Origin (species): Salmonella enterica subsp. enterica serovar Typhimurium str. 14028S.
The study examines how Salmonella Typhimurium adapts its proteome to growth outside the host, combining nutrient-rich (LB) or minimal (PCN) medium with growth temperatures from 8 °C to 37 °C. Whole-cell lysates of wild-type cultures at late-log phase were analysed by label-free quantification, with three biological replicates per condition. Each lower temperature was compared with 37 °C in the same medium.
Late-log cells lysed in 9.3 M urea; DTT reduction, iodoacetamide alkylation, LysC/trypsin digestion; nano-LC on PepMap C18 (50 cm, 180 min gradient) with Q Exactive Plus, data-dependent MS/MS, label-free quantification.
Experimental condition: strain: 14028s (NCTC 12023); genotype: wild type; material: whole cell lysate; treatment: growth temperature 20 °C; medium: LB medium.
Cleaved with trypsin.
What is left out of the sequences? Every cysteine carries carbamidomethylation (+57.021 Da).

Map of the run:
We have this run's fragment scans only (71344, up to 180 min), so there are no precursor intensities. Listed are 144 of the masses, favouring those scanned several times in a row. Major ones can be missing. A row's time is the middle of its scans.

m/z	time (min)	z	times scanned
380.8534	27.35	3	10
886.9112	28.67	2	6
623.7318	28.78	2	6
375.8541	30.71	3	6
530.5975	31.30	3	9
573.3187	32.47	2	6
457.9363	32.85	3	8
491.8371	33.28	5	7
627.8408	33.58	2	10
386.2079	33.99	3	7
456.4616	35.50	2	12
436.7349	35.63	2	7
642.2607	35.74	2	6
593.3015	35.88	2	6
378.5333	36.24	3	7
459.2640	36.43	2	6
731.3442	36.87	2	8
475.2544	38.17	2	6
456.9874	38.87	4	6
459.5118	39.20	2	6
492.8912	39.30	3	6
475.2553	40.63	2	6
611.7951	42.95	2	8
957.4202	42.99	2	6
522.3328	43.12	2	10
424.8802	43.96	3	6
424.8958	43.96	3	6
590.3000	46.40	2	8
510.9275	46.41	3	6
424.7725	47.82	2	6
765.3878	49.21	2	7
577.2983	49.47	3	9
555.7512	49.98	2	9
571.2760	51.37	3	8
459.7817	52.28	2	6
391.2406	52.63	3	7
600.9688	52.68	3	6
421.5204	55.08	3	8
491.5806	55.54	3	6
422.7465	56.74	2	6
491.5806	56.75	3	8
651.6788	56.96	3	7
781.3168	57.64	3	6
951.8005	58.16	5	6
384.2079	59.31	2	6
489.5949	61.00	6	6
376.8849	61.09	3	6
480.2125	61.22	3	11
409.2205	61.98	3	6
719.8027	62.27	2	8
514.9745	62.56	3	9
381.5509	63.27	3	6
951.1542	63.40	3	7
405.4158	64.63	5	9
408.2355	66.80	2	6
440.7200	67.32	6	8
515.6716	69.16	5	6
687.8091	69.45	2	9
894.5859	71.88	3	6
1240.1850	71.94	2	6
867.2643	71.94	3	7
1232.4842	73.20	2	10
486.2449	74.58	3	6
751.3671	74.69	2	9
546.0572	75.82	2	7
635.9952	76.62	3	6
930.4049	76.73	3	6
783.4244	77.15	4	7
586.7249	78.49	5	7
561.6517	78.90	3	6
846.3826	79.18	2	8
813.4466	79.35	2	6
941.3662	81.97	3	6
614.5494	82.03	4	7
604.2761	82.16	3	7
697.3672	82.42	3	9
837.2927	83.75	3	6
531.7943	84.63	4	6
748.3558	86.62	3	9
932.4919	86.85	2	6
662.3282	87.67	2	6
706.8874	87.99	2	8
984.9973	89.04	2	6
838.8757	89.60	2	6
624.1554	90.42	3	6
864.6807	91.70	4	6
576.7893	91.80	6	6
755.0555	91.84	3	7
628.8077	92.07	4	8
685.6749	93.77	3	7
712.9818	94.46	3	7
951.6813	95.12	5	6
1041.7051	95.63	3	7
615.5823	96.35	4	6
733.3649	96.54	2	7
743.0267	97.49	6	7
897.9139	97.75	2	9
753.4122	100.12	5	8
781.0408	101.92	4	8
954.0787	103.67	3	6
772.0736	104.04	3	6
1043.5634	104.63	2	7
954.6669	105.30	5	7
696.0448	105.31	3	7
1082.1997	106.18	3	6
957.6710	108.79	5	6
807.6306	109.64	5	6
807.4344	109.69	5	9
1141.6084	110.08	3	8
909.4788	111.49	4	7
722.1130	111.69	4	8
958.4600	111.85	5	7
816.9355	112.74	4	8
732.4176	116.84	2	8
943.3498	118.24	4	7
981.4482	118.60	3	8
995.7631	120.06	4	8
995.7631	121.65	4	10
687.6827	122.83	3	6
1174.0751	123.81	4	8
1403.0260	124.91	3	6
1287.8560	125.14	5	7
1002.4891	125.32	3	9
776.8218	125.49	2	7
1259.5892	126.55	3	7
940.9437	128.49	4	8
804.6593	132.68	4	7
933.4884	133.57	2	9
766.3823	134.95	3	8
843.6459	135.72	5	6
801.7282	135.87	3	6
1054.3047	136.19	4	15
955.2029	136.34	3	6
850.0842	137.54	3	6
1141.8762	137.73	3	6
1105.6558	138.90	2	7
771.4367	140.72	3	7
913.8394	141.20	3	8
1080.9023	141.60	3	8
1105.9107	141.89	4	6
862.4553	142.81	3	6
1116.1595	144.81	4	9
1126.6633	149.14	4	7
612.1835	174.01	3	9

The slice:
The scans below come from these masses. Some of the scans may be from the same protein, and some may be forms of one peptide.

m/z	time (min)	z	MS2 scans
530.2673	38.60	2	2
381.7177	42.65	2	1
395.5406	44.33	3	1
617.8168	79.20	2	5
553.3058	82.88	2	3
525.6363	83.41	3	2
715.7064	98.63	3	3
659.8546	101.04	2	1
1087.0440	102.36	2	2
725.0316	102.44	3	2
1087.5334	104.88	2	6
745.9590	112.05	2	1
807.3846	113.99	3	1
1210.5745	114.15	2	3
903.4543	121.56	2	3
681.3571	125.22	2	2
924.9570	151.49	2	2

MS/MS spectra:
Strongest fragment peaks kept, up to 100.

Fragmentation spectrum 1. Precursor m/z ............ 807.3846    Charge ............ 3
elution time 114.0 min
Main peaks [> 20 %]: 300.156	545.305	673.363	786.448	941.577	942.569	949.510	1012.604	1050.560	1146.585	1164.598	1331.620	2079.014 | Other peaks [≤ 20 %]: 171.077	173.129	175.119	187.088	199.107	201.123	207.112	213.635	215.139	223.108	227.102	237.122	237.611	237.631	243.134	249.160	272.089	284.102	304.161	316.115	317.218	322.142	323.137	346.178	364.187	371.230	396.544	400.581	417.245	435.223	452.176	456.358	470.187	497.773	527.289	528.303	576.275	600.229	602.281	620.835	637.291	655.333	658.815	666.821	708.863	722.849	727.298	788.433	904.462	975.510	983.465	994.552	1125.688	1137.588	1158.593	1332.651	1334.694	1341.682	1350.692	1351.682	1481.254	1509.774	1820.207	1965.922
Best match: LSYASDSSTSAWNTYLQQIER
Posterior probability: 99%
Ions assigned: 786.448 = y6, 949.510 = y7, 1164.598 = y9, 1050.560 = y8, 673.363 = y5, 545.305 = y4, 1146.585 = y9-H2O, 346.178 = b3-H2O, 304.161 = y2, 175.119 = y1, 1350.692 = y10, 173.129 = a2, 322.142 = internal SYA, 364.187 = b3, 201.123 = b2, 417.245 = y3, 527.289 = y4-H2O, 435.223 = b4
Probably co-isolated: IEGVPESNVSRDLFEGLLISDVEGHPSPGVAEKWENK (5+, m/z 807.61): 243.134 = b2, 300.156 = b3, 576.275 = y4, 1341.682 = y12, 1965.922 = y18, 2079.014 = y19

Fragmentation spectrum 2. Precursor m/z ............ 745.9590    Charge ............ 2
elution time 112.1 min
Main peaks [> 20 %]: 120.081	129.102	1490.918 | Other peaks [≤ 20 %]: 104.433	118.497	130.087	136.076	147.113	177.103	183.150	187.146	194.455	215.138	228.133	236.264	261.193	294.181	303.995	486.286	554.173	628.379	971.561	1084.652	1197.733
Best match: YGIRGIPTLLLFK
Posterior probability: 90%
Ions assigned: 120.081 = imm F, 129.102 = y1-H2O, 294.181 = y2, 1084.652 = b10, 971.561 = b9, 136.076 = imm Y, 1197.733 = b11, 486.286 = b9(2+), 130.087 = y1-NH3, 147.113 = y1

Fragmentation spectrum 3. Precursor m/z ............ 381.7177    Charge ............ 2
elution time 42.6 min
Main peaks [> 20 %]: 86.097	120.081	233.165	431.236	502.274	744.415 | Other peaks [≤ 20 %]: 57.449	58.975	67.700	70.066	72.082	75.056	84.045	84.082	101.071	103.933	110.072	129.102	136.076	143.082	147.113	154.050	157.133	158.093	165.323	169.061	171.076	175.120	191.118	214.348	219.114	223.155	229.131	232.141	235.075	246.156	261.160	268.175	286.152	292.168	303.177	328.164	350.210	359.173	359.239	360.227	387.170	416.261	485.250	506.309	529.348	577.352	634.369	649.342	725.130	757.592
Best match: LFAGAGAR
Posterior probability: 95%
Ions assigned: 502.274 = y6, 86.097 = imm L/I, 233.165 = a2, 120.081 = imm F, 431.236 = y5, 261.160 = b2, 649.342 = y7, 246.156 = y2, 175.120 = y1, 303.177 = y3, 191.118 = internal FA-CO, 485.250 = y6-NH3, 158.093 = y1-NH3, 229.131 = y2-NH3, 286.152 = y3-NH3, 219.114 = internal FA

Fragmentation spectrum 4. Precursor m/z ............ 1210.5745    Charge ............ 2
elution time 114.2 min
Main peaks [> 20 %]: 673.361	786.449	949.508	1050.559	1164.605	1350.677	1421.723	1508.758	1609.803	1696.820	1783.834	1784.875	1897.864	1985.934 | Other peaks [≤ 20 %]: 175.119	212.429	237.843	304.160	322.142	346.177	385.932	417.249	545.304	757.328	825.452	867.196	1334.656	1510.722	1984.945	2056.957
The same neutral mass as scan 1, at another charge and at about the same time. Recurring here: scan 1's y3, y4, y5, y6, y7, y8, y9 and y10.
Best match: LSYASDSSTSAWNTYLQQIER
Posterior probability: 99%
Ions assigned: 1350.677 = y10, 1164.605 = y9, 1609.803 = y13, 1508.758 = y12, 1050.559 = y8, 1421.723 = y11, 786.449 = y6, 949.508 = y7, 1696.820 = y14, 1985.934 = y17, 673.361 = y5, 1783.834 = y15, 545.304 = y4, 346.177 = b3-H2O, 304.160 = y2, 2056.957 = y18, 175.119 = y1, 417.249 = y3, 322.142 = internal SYA

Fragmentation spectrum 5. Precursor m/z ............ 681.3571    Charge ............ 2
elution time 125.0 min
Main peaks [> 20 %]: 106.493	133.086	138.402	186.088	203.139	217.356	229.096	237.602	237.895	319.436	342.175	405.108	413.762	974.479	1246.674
Best match: [Carbamyl]-GQLKEFLDANLA
Posterior probability: 35%
Ions assigned: 974.479 = b8, 203.139 = y2, 229.096 = b2, 342.175 = b3

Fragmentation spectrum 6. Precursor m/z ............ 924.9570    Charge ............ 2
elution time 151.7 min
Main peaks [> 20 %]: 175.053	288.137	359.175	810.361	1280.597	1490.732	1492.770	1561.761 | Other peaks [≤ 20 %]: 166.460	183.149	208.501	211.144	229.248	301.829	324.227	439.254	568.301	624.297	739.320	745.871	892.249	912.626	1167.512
Best match: [Carbamyl]-MIAPILDEIADEYQGK
Posterior probability: 85%
Ions assigned: 1490.732 = y13, 1280.597 = y11, 288.137 = b2, 175.053 = b1, 359.175 = b3, 1561.761 = y14, 810.361 = y7, 745.871 = y13(2+), 1167.512 = y10, 211.144 = internal PI, 439.254 = internal PILD, 183.149 = internal PI-CO, 624.297 = y5, 739.320 = y6, 324.227 = internal PIL

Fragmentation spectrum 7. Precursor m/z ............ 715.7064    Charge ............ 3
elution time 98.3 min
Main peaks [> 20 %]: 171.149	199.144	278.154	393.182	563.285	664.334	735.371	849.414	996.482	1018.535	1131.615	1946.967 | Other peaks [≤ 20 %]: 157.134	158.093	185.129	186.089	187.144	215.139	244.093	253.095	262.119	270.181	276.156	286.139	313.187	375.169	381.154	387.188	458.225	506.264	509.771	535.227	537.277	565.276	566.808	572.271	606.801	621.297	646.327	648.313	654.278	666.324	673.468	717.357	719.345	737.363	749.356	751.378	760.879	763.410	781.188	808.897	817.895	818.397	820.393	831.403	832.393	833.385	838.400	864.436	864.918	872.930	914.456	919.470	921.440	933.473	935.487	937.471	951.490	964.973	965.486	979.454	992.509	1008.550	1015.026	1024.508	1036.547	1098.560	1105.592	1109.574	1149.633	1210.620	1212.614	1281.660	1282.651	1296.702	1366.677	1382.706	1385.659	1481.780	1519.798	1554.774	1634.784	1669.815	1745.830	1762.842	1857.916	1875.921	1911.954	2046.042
Best match: VVAIQDHTATLFNATGIDMK
Posterior probability: 99%
Ions assigned: 1946.967 = y18, 171.149 = a2, 849.414 = y8, 996.482 = y9, 664.334 = y6, 199.144 = b2, 735.371 = y7, 563.285 = y5, 278.154 = y2, 1018.535 = b10-H2O, 1131.615 = b11-H2O, 393.182 = y3, 1875.921 = y17, 1149.633 = b11, 270.181 = b3, 1036.547 = b10, 1109.574 = y10, 1745.830 = y16-NH3, 1210.620 = y11, 2046.042 = y19, 964.973 = y18-H2O(2+), 935.487 = b9, 1281.660 = y12, 1382.706 = y13, 1857.916 = y17-H2O, 1762.842 = y16, 1296.702 = b12, 387.188 = internal TGID, 262.119 = internal FN, 506.264 = y4, 509.771 = b10-H2O(2+), 832.393 = y8-NH3, 751.378 = y14-H2O(2+), 1481.780 = b14, 872.930 = y16-H2O(2+), 157.134 = internal AI-CO, 286.139 = internal GID, 1634.784 = y15, 646.327 = y6-H2O, 253.095 = internal DH, 1008.550 = a10, 979.454 = y9-NH3, 808.897 = y15-H2O(2+), 831.403 = y8-H2O, 375.169 = y3-H2O, 717.357 = y7-H2O, 244.093 = internal QD, 158.093 = internal NA-CO, 566.808 = b11-NH3(2+), 381.154 = internal QDH, 187.144 = internal TL-CO, 817.895 = y15(2+), 186.089 = internal NA, 215.139 = internal TL, 185.129 = internal AI, 763.410 = b7, 313.187 = internal AIQ

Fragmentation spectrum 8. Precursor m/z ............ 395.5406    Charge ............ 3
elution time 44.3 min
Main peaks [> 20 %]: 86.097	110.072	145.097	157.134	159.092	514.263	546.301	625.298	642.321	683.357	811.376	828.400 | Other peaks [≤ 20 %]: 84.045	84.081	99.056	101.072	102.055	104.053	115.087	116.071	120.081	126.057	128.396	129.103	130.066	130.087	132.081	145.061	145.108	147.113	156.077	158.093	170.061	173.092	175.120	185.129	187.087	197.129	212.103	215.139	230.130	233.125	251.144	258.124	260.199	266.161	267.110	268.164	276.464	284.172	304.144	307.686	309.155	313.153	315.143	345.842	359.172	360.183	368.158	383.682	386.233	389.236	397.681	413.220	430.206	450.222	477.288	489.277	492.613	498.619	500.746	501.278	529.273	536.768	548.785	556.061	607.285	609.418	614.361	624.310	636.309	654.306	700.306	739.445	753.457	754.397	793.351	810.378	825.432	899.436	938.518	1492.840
Best match: ALTAWQTEHK
Posterior probability: 99%
Ions assigned: 86.097 = imm L/I, 828.400 = y6, 157.134 = a2, 159.092 = imm W, 145.097 = internal TA-CO, 514.263 = y4, 110.072 = imm H, 642.321 = y5, 625.298 = y5-NH3, 811.376 = y6-NH3, 173.092 = internal TA, 185.129 = b2, 284.172 = y2, 84.081 = imm K-NH3, 899.436 = y7, 147.113 = y1, 84.045 = imm E-H2O, 129.103 = y1-H2O, 500.746 = y8(2+), 624.310 = y5-H2O, 266.161 = y2-H2O, 450.222 = y7(2+), 101.072 = imm Q, 130.087 = y1-NH3, 359.172 = internal TAW, 258.124 = internal AW, 267.110 = internal EH, 230.130 = internal AW-CO, 197.129 = internal LT-H2O, 368.158 = internal TEH, 315.143 = internal WQ, 313.153 = y5-NH3(2+), 102.055 = imm E, 215.139 = internal LT, 268.164 = b3-H2O
Probably co-isolated: SGERVIIAAHGNSLR (4+, m/z 395.72): 145.061 = b2, 175.120 = y1, 430.206 = b4, 489.277 = y4, 529.273 = b5, 546.301 = y5, 683.357 = y6, 754.397 = y7, 825.432 = y8, 938.518 = y9, 1492.840 = y14

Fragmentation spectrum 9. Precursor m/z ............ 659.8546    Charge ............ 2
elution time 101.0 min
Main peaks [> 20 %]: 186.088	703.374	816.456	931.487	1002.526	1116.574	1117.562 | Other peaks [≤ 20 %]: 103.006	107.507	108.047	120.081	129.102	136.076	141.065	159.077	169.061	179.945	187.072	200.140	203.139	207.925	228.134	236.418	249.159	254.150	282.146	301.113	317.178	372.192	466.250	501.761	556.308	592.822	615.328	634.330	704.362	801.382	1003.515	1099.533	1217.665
Best match: GQLKEFLDANLA
Posterior probability: 99%
Ions assigned: 931.487 = b8, 186.088 = b2, 1116.574 = b10, 1002.526 = b9, 816.456 = b7, 703.374 = b6, 203.139 = y2, 1099.533 = b10-NH3, 1003.515 = y9-NH3, 556.308 = b5, 187.072 = internal DA, 228.134 = internal NL, 301.113 = internal DAN, 200.140 = internal NL-CO, 169.061 = b2-NH3, 466.250 = b8(2+), 615.328 = b11(2+), 120.081 = imm F, 501.761 = b9(2+), 317.178 = y3, 282.146 = b3-NH3, 159.077 = internal DA-CO

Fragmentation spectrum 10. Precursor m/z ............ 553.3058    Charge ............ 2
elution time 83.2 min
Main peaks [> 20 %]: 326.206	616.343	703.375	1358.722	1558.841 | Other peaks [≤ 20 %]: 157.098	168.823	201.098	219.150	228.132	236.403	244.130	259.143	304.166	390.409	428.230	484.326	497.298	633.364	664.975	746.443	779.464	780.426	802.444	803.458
Best match: GVFVSGLEAAR
Posterior probability: 90%
Ions assigned: 703.375 = y7, 616.343 = y6, 244.130 = internal VSG, 304.166 = b3, 802.444 = y8, 157.098 = b2, 428.230 = y4-H2O

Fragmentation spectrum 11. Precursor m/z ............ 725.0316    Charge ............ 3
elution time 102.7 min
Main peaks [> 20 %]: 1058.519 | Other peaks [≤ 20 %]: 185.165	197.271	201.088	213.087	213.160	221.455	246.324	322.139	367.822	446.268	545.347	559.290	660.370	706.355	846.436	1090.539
Best match: LVLEGANGPTYPDADDVLASR
Posterior probability: 90%
Ions assigned: 1058.519 = y10, 846.436 = y8, 660.370 = y6, 213.160 = b2, 446.268 = y4, 213.087 = internal PD, 545.347 = y5, 185.165 = a2

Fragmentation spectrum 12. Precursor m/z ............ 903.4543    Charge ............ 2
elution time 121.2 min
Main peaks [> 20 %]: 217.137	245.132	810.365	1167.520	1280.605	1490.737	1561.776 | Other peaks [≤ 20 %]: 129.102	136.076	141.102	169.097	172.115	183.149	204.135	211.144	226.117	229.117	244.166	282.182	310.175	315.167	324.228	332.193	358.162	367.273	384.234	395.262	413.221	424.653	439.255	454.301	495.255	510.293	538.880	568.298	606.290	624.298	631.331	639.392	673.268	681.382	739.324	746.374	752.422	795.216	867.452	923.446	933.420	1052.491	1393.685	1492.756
Relative to scan 6, the neutral mass is about 43.01 Da lighter. Shared peaks include scan 6's y5, y6, y7, y10, y11, y13 and y14. Moved by the same mass: scan 6's b2 to 245.132.
Best match: MIAPILDEIADEYQGK
Posterior probability: 99%
Ions assigned: 1490.737 = y13, 1280.605 = y11, 1167.520 = y10, 217.137 = a2, 1561.776 = y14, 810.365 = y7, 245.132 = b2, 923.446 = y8, 183.149 = internal PI-CO, 211.144 = internal PI, 1052.491 = y9, 739.324 = y6, 1393.685 = y12, 624.298 = y5, 495.255 = y4, 568.298 = internal PILDE, 439.255 = internal PILD, 324.228 = internal PIL, 204.135 = y2, 282.182 = internal IAP, 169.097 = internal AP, 332.193 = y3, 681.382 = internal PILDEI, 358.162 = internal LDE, 315.167 = y3-NH3, 413.221 = b4, 606.290 = y5-H2O, 136.076 = imm Y, 129.102 = y1-H2O, 639.392 = b6, 141.102 = internal AP-CO, 229.117 = internal LD

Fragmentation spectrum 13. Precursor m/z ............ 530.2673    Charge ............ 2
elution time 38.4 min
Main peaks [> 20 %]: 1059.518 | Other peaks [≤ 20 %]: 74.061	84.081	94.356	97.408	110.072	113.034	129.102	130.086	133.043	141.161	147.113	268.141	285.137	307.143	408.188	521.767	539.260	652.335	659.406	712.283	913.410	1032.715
Best match: [Gln->pyro-Glu]-QRAEALTCK
Posterior probability: 99%
Ions assigned: 147.113 = y1, 652.335 = b6, 129.102 = y1-H2O, 307.143 = y2, 913.410 = b8, 539.260 = b5, 130.086 = y1-NH3, 84.081 = imm K-NH3, 133.043 = imm C(cam), 268.141 = b2, 74.061 = imm T, 408.188 = y3

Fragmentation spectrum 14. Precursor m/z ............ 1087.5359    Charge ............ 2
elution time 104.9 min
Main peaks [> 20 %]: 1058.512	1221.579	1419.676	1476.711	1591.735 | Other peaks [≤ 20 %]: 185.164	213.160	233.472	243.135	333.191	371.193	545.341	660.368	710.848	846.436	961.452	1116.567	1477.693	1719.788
Relative to scan 11, this peptide measures about 0.98 Da heavier. The peaks in common include that scan's b2, y5, y6, y8 and y10.
Best match: LVLEGAN[Deamidated]GPTYPDADDVLASR
Posterior probability: 90%
Ions assigned: 1058.512 = y10, 1419.676 = y13, 1591.735 = y15, 1476.711 = y14, 1221.579 = y11, 1719.788 = y17, 213.160 = b2, 545.341 = y5, 846.436 = y8, 660.368 = y6, 185.164 = a2, 961.452 = y9, 333.191 = y3, 371.193 = internal LEGA, 1116.567 = b11, 243.135 = internal LE

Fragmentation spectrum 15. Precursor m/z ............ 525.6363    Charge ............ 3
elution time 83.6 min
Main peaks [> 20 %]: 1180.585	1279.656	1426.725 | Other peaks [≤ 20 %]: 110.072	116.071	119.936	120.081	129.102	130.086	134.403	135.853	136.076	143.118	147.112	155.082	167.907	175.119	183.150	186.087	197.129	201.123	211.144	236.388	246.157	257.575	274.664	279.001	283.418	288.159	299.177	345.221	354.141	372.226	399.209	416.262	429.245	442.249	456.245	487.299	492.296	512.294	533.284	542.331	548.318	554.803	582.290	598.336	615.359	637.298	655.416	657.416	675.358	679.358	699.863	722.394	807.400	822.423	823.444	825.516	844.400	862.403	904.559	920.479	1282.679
Best match: RYTSEIGIIIGPQK
Posterior probability: 99%
Ions assigned: 807.400 = b7, 136.076 = imm Y, 429.245 = y4, 637.298 = b5, 920.479 = b8, 542.331 = y5, 655.416 = y6, 825.516 = y8, 372.226 = y3, 147.112 = y1, 129.102 = y1-H2O, 130.086 = y1-NH3

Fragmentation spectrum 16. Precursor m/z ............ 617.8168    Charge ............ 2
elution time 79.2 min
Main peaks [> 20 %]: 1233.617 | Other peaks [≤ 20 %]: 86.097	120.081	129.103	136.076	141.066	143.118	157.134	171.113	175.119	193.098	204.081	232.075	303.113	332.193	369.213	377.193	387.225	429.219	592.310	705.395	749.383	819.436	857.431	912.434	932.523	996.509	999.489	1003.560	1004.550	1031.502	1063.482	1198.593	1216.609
Best match: CAALNLPYGGAK
Posterior probability: 99%
Ions assigned: 592.310 = y6, 303.113 = b3, 1003.560 = y10, 819.436 = y8, 932.523 = y9, 204.081 = a2, 232.075 = b2, 705.395 = y7, 86.097 = imm L/I, 136.076 = imm Y, 129.103 = y1-H2O, 332.193 = y4

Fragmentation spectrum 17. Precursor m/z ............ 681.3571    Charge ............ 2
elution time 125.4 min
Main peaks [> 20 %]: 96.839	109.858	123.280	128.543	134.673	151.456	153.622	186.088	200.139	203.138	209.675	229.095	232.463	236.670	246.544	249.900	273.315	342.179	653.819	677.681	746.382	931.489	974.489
Best match: [Carbamyl]-GQLKEFLDANLA
Posterior probability: 40%
Ions assigned: 974.489 = b8, 746.382 = b6, 203.138 = y2, 229.095 = b2, 342.179 = b3

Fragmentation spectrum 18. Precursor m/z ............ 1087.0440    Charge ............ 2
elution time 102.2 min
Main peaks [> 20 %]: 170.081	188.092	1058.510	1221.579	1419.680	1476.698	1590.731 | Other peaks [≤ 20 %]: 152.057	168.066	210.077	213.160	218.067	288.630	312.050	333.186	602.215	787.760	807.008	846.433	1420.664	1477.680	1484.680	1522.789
The same neutral mass as scan 11, at another charge and at about the same time. The peaks in common include that scan's b2, y8 and y10.
Best match: LVLEGANGPTYPDADDVLASR
Posterior probability: 90%
Ions assigned: 1058.510 = y10, 1476.698 = y14, 1419.680 = y13, 1590.731 = y15, 1221.579 = y11, 846.433 = y8, 213.160 = b2, 333.186 = y3

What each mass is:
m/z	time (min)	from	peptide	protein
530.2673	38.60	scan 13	[Gln->pyro-Glu]-QRAEALTCK	Glutamate dehydrogenase (A0A0F6B295)
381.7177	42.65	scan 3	LFAGAGAR	Glutamate dehydrogenase (A0A0F6B295)
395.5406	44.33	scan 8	ALTAWQTEHK	Glutamate dehydrogenase (A0A0F6B295)
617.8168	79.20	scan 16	CAALNLPYGGAK	Glutamate dehydrogenase (A0A0F6B295)
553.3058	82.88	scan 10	GVFVSGLEAAR	Glutamate dehydrogenase (A0A0F6B295)
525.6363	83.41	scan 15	RYTSEIGIIIGPQK	Glutamate dehydrogenase (A0A0F6B295)
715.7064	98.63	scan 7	VVAIQDHTATLFNATGIDMK	Glutamate dehydrogenase (A0A0F6B295)
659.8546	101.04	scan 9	GQLKEFLDANLA	trxA
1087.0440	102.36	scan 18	LVLEGANGPTYPDADDVLASR	Glutamate dehydrogenase (A0A0F6B295)
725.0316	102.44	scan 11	LVLEGANGPTYPDADDVLASR	Glutamate dehydrogenase (A0A0F6B295)
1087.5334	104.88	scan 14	LVLEGAN[Deamidated]GPTYPDADDVLASR	Glutamate dehydrogenase (A0A0F6B295)
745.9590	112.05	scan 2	YGIRGIPTLLLFK	trxA
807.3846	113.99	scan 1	LSYASDSSTSAWNTYLQQIER	Glutamate dehydrogenase (A0A0F6B295)
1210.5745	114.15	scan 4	LSYASDSSTSAWNTYLQQIER	Glutamate dehydrogenase (A0A0F6B295)
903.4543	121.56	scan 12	MIAPILDEIADEYQGK	trxA
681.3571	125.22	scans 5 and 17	[Carbamyl]-GQLKEFLDANLA (only a guess)	trxA, if the peptide is right
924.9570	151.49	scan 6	[Carbamyl]-MIAPILDEIADEYQGK	trxA

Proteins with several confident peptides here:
- Scans 1, 3, 4, 7, 8, 10, 11, 13, 14, 15, 16 and 18: 9 peptides of Glutamate dehydrogenase (STM14_2170, A0A0F6B295). These scans cover residues 21-41, 119-130, 151-164, 217-227, 253-290 and 326-355 of its 441 residues.
- Scans 2, 6, 9 and 12: 3 peptides of Thioredoxin 1 (trxA, P0AA28). These scans cover residues 38-53, 71-83 and 98-109 of its 109 residues. Scans 5 and 17 may belong here too.